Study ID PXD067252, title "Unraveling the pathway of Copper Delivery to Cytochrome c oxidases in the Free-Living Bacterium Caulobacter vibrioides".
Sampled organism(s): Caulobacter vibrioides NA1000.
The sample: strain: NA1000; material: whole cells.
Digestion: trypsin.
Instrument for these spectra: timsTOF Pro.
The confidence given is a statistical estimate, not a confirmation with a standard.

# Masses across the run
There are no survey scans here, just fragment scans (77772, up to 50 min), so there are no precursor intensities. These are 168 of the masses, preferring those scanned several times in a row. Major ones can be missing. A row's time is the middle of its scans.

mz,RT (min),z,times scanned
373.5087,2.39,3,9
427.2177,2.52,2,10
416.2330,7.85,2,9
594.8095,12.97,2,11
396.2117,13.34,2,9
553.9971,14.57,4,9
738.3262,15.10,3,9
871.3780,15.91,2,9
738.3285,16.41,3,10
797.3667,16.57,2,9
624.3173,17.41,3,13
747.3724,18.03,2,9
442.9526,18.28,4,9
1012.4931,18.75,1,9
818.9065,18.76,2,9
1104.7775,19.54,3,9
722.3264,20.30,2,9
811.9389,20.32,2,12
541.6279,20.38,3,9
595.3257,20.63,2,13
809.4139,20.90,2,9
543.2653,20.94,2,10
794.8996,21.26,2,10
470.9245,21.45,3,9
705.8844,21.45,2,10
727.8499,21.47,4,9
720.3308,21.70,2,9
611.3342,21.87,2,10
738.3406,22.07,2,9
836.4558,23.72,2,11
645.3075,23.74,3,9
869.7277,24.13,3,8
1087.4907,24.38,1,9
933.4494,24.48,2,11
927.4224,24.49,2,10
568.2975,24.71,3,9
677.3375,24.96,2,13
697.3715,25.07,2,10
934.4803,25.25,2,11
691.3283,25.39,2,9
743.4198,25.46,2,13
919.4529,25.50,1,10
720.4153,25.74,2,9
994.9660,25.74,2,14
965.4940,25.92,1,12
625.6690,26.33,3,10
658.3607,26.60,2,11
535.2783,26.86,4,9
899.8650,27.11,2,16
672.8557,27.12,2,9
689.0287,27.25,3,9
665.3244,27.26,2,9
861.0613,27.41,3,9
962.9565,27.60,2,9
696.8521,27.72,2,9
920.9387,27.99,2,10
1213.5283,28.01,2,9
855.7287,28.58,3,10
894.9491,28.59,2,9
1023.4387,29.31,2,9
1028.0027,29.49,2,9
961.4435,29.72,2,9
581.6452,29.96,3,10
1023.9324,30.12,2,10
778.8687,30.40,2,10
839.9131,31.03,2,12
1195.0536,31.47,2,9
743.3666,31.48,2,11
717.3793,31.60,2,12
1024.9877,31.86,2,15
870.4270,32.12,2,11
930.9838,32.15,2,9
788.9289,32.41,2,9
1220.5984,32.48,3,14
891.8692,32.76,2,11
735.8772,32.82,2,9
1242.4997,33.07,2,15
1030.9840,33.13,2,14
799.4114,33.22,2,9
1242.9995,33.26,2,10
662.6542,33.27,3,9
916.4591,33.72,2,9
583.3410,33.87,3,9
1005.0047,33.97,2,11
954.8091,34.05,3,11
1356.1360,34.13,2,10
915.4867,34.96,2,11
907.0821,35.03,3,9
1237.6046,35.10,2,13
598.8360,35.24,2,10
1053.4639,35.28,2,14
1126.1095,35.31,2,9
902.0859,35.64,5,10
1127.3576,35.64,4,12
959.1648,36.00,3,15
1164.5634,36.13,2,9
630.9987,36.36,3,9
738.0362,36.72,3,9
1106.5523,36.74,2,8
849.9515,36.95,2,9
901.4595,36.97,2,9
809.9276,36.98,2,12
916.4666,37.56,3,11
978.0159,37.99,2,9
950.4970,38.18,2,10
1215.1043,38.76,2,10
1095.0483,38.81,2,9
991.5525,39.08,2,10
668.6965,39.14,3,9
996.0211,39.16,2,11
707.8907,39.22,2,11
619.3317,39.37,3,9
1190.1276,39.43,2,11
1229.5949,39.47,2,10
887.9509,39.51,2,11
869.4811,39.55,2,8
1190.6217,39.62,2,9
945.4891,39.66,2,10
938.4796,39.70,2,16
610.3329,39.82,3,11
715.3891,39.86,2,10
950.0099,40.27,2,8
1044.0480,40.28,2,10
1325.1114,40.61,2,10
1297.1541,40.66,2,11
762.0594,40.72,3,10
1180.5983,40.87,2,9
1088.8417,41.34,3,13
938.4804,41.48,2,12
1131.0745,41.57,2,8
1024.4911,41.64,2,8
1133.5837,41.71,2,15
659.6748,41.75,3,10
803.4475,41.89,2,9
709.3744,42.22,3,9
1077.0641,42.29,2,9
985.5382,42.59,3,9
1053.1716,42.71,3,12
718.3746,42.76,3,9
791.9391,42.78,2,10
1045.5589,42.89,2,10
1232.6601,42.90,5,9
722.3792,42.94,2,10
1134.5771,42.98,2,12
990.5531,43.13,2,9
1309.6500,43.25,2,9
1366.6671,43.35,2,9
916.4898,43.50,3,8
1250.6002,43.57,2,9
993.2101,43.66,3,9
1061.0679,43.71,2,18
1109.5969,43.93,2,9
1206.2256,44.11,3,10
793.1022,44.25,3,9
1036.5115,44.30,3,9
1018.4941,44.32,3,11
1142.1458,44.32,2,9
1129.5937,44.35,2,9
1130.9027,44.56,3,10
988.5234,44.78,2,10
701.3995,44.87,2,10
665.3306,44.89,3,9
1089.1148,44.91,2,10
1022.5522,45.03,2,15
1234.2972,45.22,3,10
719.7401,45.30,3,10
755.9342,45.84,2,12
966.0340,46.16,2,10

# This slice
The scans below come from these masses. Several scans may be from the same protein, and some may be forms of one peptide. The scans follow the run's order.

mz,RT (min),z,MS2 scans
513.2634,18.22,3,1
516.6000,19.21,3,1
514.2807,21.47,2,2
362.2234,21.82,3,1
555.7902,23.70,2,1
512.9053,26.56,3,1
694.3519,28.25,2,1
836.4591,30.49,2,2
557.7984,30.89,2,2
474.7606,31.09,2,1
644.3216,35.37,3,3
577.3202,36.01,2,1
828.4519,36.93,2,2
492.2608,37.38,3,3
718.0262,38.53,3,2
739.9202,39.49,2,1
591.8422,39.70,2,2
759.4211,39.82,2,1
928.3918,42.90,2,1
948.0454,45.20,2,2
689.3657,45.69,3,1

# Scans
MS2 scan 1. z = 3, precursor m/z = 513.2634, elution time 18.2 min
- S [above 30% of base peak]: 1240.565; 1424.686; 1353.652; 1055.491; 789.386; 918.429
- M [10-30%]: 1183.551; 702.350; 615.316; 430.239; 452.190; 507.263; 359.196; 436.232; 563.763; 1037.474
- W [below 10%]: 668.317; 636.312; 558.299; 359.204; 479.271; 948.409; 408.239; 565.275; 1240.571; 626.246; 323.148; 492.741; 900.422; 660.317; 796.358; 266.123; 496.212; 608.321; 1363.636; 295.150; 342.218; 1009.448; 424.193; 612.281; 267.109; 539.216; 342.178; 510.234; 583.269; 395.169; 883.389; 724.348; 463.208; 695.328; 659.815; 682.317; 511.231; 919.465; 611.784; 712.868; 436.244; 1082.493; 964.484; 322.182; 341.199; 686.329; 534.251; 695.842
Likeliest peptide: IAIGGAHESSGQASPR
Posterior probability: 99%
Other candidates: none
Protein: PhoH-like protein (phoH, A0A0H3C556)
Identified fragments: y3 359.204; y4 430.239; y5 558.299; y6 615.316; y7 702.350; y8 789.386; y9 918.429; y10 1055.491; y11^2+ 563.763; y12 1183.551; y13 1240.565; y14 1353.652; y15 1424.686; b15 1363.636; y3-18 341.199; y3-17 342.178; y9-18 900.422; y10-18 1037.474; y12-18^2+ 583.269; y13-18^2+ 611.784; y13-17^2+ 612.281; y14-18^2+ 668.317; parent-18^3+ 507.263; int GAH 266.123; int HE 267.109; int GGAH 323.148; int GAHE 395.169

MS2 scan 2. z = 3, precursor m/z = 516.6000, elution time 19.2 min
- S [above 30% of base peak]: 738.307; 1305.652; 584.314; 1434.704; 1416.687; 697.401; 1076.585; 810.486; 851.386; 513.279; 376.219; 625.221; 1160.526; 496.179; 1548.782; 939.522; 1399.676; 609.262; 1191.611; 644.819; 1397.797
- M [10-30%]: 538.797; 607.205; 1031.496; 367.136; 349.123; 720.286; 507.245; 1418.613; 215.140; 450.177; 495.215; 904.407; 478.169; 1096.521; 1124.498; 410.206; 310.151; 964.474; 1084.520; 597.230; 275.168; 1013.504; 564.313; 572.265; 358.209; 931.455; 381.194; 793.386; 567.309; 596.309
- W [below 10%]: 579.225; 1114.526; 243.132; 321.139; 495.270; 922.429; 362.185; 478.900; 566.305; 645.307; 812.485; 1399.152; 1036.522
Likeliest peptide: LENDHEIIAHTAGK
Posterior probability: 99%
Other candidates: none
Protein: Translation initiation factor IF-1 (infA, Q9A5V4)
Identified fragments: y3 275.168; y4 376.219; y5 513.279; y6 584.314; y7 697.401; y8 810.486; y9 939.522; y10 1076.585; y10^2+ 538.797; y11 1191.611; y11^2+ 596.309; y12 1305.652; y13 1434.704; y13^3+ 478.900; b2 243.132; b5 609.262; b6 738.307; b7 851.386; b8 964.474; y4-18 358.209; y5-18 495.270; y6-18 566.305; y12-17^2+ 644.819; y13-18 1416.687; b6-18 720.286; a2 215.140; int AHT 310.151; int NDH 367.136; int ENDH 496.179

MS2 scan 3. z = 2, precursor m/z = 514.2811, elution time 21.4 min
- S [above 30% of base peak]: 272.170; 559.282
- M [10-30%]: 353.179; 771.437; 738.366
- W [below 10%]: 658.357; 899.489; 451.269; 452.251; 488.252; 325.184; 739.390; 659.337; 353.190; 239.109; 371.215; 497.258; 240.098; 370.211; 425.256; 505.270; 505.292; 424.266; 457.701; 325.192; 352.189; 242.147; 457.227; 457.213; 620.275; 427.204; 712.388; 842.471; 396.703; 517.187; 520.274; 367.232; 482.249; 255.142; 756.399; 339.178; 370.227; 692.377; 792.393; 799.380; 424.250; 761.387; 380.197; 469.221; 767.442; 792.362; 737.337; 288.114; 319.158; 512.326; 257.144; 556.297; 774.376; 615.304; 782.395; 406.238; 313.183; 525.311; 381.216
Likeliest peptide: QGALVATDPR
Posterior probability: 99%
Other candidates: none
Protein: Zinc dependent phospholipase C/S1-P1 nuclease-family protein (CCNA_01183, A0A0H3C6P5)
Identified fragments: y2 272.170; y4 488.252; y5 559.282; y6 658.357; y7 771.437; y8 842.471; y9 899.489; b4 370.211; b8 756.399; y2-17 255.142; b3-18 239.109; b3-17 240.098; b4-17 353.179; b5-18 451.269; b5-17 452.251; b8-18 738.366; parent-18^2+ 505.270

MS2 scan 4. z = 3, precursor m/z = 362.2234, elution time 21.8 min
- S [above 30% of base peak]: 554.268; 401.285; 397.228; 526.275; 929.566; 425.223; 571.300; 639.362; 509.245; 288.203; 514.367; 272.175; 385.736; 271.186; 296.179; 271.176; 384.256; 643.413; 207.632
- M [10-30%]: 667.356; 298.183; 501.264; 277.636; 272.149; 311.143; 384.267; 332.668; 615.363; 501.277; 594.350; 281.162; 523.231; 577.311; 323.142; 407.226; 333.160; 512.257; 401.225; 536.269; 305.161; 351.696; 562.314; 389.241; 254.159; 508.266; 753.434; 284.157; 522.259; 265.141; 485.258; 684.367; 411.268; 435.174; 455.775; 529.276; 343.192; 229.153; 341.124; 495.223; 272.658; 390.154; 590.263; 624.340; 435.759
Likeliest peptide: RREELLLR
Posterior probability: 99%
Other candidates: none
Protein: Zinc dependent phospholipase C/S1-P1 nuclease-family protein (CCNA_01183, A0A0H3C6P5)
Identified fragments: y2 288.203; y3 401.285; y4 514.367; y5 643.413; b4 571.300; b5 684.367; b7^2+ 455.775; y2-17 271.176; y3-17 384.256; b2-17 296.179; b3-17 425.223; b4-17 554.268; b4-17^2+ 277.636; b5-17 667.356; int EELL 485.258

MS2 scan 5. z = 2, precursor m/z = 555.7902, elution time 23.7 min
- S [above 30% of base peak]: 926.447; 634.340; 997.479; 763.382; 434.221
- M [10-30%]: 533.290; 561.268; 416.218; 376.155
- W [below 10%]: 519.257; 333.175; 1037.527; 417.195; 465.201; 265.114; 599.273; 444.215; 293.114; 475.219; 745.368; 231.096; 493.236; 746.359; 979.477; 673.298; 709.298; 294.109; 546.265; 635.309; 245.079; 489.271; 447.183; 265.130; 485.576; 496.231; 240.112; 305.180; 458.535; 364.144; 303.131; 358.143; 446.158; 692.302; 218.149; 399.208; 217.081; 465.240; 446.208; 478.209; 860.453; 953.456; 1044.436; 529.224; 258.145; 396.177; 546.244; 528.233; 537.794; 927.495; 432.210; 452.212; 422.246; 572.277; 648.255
Likeliest peptide: no reliable match

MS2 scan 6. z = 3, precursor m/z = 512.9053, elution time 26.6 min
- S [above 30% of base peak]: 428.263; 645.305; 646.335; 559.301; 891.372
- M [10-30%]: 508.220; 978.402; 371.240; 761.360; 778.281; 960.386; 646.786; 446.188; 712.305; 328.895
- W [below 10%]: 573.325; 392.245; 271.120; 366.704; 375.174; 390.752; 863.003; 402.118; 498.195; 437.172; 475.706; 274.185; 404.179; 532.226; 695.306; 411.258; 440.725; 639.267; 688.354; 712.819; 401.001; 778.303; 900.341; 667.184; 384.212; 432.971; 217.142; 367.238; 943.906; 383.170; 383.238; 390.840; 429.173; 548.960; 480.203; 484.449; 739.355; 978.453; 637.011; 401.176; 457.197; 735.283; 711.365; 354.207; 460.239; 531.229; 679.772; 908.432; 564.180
Likeliest peptide: IMREDMDSMGPVR
Posterior probability: 99%
Other candidates: none
Protein: Flagellar motor switch protein FliG (fliG, Q04955)
Identified fragments: y2 274.185; y3 371.240; y4 428.263; y5 559.301; y6 646.335; y7 761.360; y11^2+ 646.786; y12^2+ 712.305; b5 645.305; b7 891.372; b7^2+ 446.188; b8 978.402; y3-17 354.207; b3-17 384.212; b8-18 960.386; int RED-18 383.170; int RED 401.176

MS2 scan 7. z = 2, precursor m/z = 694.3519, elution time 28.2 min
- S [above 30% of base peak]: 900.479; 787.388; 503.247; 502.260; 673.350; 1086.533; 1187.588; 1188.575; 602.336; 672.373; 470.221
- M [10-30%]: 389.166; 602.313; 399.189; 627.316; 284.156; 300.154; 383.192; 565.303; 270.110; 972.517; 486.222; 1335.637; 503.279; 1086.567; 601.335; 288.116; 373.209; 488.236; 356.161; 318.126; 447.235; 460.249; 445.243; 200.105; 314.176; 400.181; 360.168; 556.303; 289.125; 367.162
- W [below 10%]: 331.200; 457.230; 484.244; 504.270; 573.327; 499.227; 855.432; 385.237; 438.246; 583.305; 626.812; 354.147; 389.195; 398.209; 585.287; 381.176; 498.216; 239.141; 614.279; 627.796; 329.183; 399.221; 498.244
Likeliest peptide: no reliable match

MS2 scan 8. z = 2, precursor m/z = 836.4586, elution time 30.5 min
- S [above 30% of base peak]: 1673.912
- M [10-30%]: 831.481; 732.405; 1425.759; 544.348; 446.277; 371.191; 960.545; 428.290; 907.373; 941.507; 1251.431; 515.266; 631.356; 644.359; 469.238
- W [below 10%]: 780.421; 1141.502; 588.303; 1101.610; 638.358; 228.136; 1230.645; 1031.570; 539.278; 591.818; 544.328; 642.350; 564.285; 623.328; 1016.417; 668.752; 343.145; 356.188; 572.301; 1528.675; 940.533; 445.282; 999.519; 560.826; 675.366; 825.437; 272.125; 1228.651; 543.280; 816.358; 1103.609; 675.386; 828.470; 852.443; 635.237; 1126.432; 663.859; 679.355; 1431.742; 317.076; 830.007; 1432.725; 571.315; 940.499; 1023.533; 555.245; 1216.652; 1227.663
Likeliest peptide: LKDVDAAQVGMVQVAK
Posterior probability: 99%
Other candidates: none
Protein: Flagellar motor switch protein FliG (fliG, Q04955)
Identified fragments: y4 445.282; y5 544.348; y6 675.386; y7 732.405; y8 831.481; y11 1101.610; y12 1216.652; b5 571.315; b6 642.350; b9 940.499; b12 1227.663

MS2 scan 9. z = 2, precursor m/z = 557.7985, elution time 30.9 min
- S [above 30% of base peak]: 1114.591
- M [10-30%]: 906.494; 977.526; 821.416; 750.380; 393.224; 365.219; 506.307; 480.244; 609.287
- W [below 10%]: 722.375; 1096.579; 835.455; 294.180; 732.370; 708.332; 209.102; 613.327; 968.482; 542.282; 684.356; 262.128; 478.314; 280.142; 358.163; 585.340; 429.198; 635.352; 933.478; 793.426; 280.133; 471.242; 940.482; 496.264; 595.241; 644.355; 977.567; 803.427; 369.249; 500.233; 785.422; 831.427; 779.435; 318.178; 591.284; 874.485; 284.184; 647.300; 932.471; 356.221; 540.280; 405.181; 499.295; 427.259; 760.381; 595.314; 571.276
Likeliest peptide: HAALIEDAFK
Posterior probability: 99%
Other candidates: none
Protein: PhoH-like protein (phoH, A0A0H3C556)
Identified fragments: y2 294.180; y3 365.219; y4 480.244; y5 609.287; y6 722.375; y7 835.455; y8 906.494; y9 977.526; b2 209.102; b3 280.142; b4 393.224; b5 506.307; b6 635.352; b6^2+ 318.178; b7 750.380; b8 821.416; b9 968.482; y5-18 591.284; b3-18 262.128; b7-18 732.370; a5 478.314; a9 940.482; parent 1114.591; int IED 358.163; int AALI 369.249; int IEDA 429.198; int LIED 471.242

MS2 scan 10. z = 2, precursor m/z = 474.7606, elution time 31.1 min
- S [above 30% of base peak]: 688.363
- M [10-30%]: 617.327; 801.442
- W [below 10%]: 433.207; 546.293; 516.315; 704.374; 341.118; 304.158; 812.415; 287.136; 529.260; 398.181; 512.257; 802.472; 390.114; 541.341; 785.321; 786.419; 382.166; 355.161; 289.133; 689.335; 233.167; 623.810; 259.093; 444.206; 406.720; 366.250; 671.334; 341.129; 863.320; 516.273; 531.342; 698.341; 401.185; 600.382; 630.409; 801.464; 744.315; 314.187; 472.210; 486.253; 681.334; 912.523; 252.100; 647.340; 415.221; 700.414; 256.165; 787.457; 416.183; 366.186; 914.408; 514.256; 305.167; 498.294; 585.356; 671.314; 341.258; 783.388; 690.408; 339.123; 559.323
Likeliest peptide: FIAALEER
Posterior probability: 99%
Other candidates: none
Protein: Flagellar motor switch protein FliG (fliG, Q04955)
Identified fragments: y2 304.158; y3 433.207; y4 546.293; y5 617.327; y6 688.363; y7 801.442; b5 516.315; y2-17 287.136; y3-17 416.183; y4-17 529.260; y6-17 671.334; b3-18 314.187; a2 233.167; int IAA 256.165; int EE 259.093

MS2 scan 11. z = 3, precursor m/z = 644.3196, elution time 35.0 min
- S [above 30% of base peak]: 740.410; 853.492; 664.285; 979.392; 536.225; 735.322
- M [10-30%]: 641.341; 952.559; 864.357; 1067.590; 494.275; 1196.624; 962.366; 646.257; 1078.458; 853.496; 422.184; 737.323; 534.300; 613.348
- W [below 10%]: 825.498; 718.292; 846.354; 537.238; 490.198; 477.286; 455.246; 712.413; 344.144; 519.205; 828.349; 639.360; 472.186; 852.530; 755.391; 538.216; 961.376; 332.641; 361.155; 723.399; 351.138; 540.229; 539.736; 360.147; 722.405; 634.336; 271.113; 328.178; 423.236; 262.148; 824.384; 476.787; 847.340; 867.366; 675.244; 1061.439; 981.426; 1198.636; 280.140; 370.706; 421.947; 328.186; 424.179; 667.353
Likeliest peptide: TLAHAFVIVDEAQNC(cam)SR
Posterior probability: 99%
Other candidates: none
Protein: PhoH-like protein (phoH, A0A0H3C556)
Identified fragments: y2 262.148; y3 422.184; y4 536.225; y5 664.285; y5^2+ 332.641; y6 735.322; y7 864.357; y8 979.392; y8^2+ 490.198; y9 1078.458; y9^2+ 539.736; b4 423.236; b5 494.275; b6 641.341; b7 740.410; b7^2+ 370.706; b8 853.492; b9 952.559; b9^2+ 476.787; b10 1067.590; b10^2+ 534.300; b11 1196.624; b12^2+ 634.336; b14^2+ 755.391; y4-17 519.205; y6-17 718.292; y7-18 846.354; y7-17 847.340; y7-17^2+ 424.179; y8-18 961.376; y8-17 962.366; y9-17 1061.439; b7-18 722.405; a6 613.348; a7 712.413; a8 825.498; int AHA 280.140; int IVD 328.186; int VDE 344.144

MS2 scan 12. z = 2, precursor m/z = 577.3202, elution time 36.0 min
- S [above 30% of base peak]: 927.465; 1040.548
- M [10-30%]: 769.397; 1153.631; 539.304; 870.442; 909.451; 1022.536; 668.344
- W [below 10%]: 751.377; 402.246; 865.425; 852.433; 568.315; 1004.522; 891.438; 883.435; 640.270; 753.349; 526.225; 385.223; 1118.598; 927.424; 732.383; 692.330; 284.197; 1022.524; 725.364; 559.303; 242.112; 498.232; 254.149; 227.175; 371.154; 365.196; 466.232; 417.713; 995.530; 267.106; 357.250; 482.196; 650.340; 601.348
Likeliest peptide: no peptide assigned

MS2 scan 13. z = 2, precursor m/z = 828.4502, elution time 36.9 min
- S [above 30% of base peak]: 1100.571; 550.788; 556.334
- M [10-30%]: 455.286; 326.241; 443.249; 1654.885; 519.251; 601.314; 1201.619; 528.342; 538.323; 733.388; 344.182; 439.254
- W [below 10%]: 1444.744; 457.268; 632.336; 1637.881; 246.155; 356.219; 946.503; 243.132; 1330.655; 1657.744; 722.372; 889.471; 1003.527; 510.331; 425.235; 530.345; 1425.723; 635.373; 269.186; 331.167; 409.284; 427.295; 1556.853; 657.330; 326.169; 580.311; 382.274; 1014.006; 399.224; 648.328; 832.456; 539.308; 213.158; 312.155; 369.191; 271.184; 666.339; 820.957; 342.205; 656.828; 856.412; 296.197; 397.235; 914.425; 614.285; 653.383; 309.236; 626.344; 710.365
Likeliest peptide: VLIETPGGGVTLTGDAR
Posterior probability: 99%
Other candidates: none
Protein: PhoH-like protein (phoH, A0A0H3C556)
Identified fragments: y2 246.155; y5 519.251; y6 632.336; y7 733.388; y8 832.456; y9 889.471; y10 946.503; y11 1003.527; y12 1100.571; y12^2+ 550.788; y13 1201.619; y13^2+ 601.314; y14 1330.655; y15^2+ 722.372; y16 1556.853; b2 213.158; b3 326.241; b4 455.286; b5 556.334; b6 653.383; y14-18^2+ 656.828; y14-17^2+ 657.330; y15-18 1425.723; b5-18 538.323; b6-18 635.373; a5 528.342; int IE 243.132; int IET-18 326.169; int IET 344.182; int LIE 356.219; int LIET 457.268

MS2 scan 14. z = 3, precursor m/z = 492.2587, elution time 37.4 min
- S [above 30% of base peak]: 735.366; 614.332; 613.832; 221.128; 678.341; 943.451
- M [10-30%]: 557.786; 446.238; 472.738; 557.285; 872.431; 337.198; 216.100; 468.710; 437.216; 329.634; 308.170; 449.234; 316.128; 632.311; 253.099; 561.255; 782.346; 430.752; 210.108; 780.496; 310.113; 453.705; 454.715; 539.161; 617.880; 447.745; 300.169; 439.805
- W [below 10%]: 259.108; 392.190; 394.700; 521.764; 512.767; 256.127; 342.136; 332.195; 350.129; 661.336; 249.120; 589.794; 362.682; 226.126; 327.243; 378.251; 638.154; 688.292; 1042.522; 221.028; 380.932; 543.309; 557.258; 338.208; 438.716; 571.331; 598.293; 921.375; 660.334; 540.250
Likeliest peptide: TFLAVAHGAGMLMR
Posterior probability: 99%
Other candidates: none
Protein: PhoH-like protein (phoH, A0A0H3C556)
Identified fragments: y6 678.341; y7 735.366; y8 872.431; y9 943.451; y10 1042.522; y10^2+ 521.764; y11^2+ 557.285; y12^2+ 613.832; b2 249.120; a2 221.128; int VAH 308.170; int FLA 332.195; y12^2+ M+1 614.332

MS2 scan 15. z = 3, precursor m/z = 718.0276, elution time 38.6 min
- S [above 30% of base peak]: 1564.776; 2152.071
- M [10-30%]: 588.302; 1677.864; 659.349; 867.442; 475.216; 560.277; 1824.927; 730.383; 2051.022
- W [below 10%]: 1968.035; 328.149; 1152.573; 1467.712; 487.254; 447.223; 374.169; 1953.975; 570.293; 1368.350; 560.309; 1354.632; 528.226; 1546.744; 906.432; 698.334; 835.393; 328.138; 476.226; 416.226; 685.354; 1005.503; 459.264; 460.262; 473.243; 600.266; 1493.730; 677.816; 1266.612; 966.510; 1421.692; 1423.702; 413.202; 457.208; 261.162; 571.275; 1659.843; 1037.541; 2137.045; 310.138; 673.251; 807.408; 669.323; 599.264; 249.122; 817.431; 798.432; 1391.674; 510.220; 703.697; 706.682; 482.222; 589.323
Likeliest peptide: TPEFLPLSDDAVHAVSGPSGR
Posterior probability: 99%
Other candidates: none
Protein: PhoH-like protein (phoH, A0A0H3C556)
Identified fragments: y4 416.226; y5 473.243; y6 560.277; y7 659.349; y8 730.383; y9 867.442; y10 966.510; y11 1037.541; y12 1152.573; y14 1354.632; y14^2+ 677.816; y15 1467.712; y16 1564.776; y17 1677.864; y18 1824.927; y19 1953.975; y20 2051.022; b3 328.149; b4 475.216; b5 588.302; b6 685.354; b7 798.432; b14 1493.730; y16-18 1546.744; y17-18 1659.843; b3-18 310.138; b4-18 457.208; b5-18 570.293; a4 447.223; a5 560.309; parent 2152.071; int PEF 374.169; int PLSD 413.202; int PEFL 487.254; int PLSDD 528.226; int PLSDDA 599.264

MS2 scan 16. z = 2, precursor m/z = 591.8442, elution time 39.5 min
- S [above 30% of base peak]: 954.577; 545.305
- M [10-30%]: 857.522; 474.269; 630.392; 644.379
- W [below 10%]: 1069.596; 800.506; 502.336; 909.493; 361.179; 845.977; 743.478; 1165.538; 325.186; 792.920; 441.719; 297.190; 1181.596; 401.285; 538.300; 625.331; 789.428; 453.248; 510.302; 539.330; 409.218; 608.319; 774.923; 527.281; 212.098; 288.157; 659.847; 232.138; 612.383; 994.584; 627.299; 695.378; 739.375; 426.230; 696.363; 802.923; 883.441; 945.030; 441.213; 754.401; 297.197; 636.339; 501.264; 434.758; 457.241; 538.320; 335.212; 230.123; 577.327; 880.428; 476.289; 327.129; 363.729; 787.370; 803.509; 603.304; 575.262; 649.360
Likeliest peptide: LDPGGIQTLLR
Posterior probability: 99%
Other candidates: none
Protein: Flagellar motor switch protein FliG (fliG, Q04955)
Identified fragments: y3 401.285; y4 502.336; y5 630.392; y6 743.478; y7 800.506; y8 857.522; y9 954.577; y10 1069.596; y5-18 612.383; y6-17^2+ 363.729; int PGGI 325.186; int DPGG 327.129; int PGGIQ 453.248

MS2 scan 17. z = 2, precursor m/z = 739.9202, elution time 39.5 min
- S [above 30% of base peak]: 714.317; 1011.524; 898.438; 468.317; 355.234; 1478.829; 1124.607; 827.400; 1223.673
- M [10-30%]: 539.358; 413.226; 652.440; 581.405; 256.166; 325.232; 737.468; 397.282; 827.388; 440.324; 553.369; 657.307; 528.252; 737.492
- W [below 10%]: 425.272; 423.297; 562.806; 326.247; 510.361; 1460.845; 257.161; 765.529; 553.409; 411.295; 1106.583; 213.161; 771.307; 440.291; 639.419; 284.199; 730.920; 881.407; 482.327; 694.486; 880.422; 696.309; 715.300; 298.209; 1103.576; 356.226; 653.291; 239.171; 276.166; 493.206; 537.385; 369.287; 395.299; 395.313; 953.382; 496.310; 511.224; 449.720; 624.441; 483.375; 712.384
Likeliest peptide: AAIVLLALGEDHTR
Posterior probability: 99%
Other candidates: none
Protein: Flagellar motor switch protein FliG (fliG, Q04955)
Identified fragments: y2 276.166; y3 413.226; y4 528.252; y6 714.317; y7 827.400; y8 898.438; y8^2+ 449.720; y9 1011.524; y10 1124.607; y10^2+ 562.806; y11 1223.673; b3 256.166; b4 355.234; b5 468.317; b6 581.405; b7 652.440; b8 765.529; y4-17 511.224; y6-18 696.309; y8-18 880.422; y8-17 881.407; a5 440.324; a6 553.409; a7 624.441; parent-18^2+ 730.920; parent 1478.829; int IV 213.161; int AIV 284.199; int AIVL 397.282; int LLAL 411.295

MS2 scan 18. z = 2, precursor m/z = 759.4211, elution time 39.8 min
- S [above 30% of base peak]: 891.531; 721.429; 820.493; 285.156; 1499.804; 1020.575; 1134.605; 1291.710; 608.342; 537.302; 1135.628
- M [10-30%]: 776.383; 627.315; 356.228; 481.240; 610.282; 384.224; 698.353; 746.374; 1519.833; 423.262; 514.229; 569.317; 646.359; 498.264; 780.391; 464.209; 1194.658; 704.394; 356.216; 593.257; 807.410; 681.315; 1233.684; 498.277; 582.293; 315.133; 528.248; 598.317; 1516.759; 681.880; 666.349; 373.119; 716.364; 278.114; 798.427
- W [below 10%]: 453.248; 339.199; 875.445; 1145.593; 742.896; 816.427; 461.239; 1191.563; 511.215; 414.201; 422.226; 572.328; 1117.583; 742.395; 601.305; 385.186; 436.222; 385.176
Likeliest peptide: LGNVNEAVLANYLK
Posterior probability: 99%
Other candidates: none
Protein: Flagellar motor switch protein FliG (fliG, Q04955)
Identified fragments: y3 423.262; y4 537.302; y5 608.342; y6 721.429; y7 820.493; y8 891.531; y9 1020.575; y10 1134.605; y11 1233.684; b3 285.156; b4 384.224; b5 498.264; b6 627.315; b7 698.353; y6-17 704.394; y10-17 1117.583; b5-17 481.240; b6-17 610.282; b7-17 681.315; b8-17 780.391; a4 356.228; int NY 278.114; int NEA 315.133; int GNVN 385.186; int VNEA 414.201

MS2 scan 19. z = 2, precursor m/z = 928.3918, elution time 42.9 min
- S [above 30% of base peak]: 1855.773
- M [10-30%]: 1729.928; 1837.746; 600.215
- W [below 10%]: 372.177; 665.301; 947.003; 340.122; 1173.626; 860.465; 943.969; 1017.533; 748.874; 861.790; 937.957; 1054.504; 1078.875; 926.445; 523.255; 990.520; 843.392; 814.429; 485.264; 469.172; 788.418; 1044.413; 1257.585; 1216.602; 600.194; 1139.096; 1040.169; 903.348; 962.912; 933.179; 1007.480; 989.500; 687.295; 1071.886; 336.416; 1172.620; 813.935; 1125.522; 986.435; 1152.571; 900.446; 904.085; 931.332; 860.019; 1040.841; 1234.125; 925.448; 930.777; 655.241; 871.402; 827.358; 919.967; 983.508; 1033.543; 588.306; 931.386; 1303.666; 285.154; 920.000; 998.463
Likeliest peptide: DSHEMMAEIFNNFDR
Posterior probability: 90%
Other candidates: none
Protein: Flagellar motor switch protein FliG (fliG, Q04955)
Identified fragments: y5 665.301; y7 925.448; y8 1054.504; y9 1125.522; y13^2+ 827.358; b3 340.122; b4 469.172; b5 600.215; b8 931.332; b9 1044.413; parent 1855.773

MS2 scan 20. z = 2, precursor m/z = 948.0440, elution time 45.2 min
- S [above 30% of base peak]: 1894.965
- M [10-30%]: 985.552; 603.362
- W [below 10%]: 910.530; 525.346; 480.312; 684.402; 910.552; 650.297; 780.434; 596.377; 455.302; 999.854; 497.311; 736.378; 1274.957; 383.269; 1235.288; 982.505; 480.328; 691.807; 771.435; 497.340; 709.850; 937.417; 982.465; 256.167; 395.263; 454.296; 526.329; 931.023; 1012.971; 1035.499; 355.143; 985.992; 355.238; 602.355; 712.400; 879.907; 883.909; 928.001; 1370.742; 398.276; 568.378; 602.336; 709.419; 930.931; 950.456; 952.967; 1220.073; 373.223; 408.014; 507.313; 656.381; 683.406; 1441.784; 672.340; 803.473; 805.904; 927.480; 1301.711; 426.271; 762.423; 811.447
Likeliest peptide: VVGVVAASNLPADVPAFLR
Posterior probability: 90%
Other candidates: none
Protein: Zinc dependent phospholipase C/S1-P1 nuclease-family protein (CCNA_01183, A0A0H3C6P5)
Identified fragments: y5 603.362; y9 985.552; y13 1370.742; y14 1441.784; b3 256.167; b4 355.238; b5 454.296; b6 525.346; b7 596.377; b8 683.406; b10 910.530; y14-18^2+ 712.400; y15-17^2+ 762.423; y16-18^2+ 811.447; b9-17 780.434; a7 568.378

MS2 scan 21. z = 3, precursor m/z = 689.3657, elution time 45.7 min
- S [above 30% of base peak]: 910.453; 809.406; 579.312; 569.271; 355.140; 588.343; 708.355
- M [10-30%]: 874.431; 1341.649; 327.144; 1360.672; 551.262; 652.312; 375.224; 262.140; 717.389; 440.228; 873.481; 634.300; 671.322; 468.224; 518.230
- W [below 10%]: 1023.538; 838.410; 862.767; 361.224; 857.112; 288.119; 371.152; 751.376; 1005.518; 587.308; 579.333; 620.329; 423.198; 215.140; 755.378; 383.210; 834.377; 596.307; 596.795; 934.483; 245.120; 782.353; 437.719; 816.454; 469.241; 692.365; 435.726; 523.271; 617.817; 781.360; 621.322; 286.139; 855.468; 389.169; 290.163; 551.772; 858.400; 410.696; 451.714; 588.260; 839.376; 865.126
Likeliest peptide: DSGLAHAVSILEGVEGVAVSR
Posterior probability: 90%
Other candidates: none
Protein: PhoH-like protein (phoH, A0A0H3C556)
Identified fragments: y3 361.224; y6 588.343; y7 717.389; y8 816.454; y9 873.481; b7 652.312; b8 751.376; b9 838.410; y2-17 245.120; y9-18 855.468; b7-18 634.300; b9-18^2+ 410.696

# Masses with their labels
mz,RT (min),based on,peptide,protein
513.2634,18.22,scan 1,IAIGGAHESSGQASPR,phoH
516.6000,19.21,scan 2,LENDHEIIAHTAGK,infA
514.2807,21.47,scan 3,QGALVATDPR,Zinc dependent phospholipase C/S1-P1 nuclease-family protein (A0A0H3C6P5)
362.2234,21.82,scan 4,RREELLLR,Zinc dependent phospholipase C/S1-P1 nuclease-family protein (A0A0H3C6P5)
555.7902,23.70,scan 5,unassigned,-
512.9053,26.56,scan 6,IMREDMDSMGPVR,fliG
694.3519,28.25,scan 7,unassigned,-
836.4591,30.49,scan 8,LKDVDAAQVGMVQVAK,fliG
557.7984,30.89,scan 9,HAALIEDAFK,phoH
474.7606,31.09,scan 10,FIAALEER,fliG
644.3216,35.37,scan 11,TLAHAFVIVDEAQNC(cam)SR,phoH
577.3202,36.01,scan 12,unassigned,-
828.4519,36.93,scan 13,VLIETPGGGVTLTGDAR,phoH
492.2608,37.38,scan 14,TFLAVAHGAGMLMR,phoH
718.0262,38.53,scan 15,TPEFLPLSDDAVHAVSGPSGR,phoH
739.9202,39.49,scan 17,AAIVLLALGEDHTR,fliG
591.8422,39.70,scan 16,LDPGGIQTLLR,fliG
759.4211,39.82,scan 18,LGNVNEAVLANYLK,fliG
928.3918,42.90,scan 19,DSHEMMAEIFNNFDR,fliG
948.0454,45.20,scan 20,VVGVVAASNLPADVPAFLR,Zinc dependent phospholipase C/S1-P1 nuclease-family protein (A0A0H3C6P5)
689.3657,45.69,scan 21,DSGLAHAVSILEGVEGVAVSR,phoH

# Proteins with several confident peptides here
- Scans 1, 9, 11, 13, 14, 15 and 21: 7 peptides of PhoH-like protein (phoH, A0A0H3C556). These scans cover residues 4-51, 80-95, 133-146, 217-233 and 265-285 of its 314 residues.
- Scans 3, 4 and 20: 3 peptides of Zinc dependent phospholipase C/S1-P1 nuclease-family protein (CCNA_01183, A0A0H3C6P5). These scans cover residues 33-51, 172-179 and 275-284 of its 342 residues.
- Scans 6, 8, 10, 16, 17, 18 and 19: 7 peptides of Flagellar motor switch protein FliG (fliG, Q04955). These scans cover residues 19-32, 116-129, 200-214, 220-227, 248-258 and 291-319 of its 340 residues.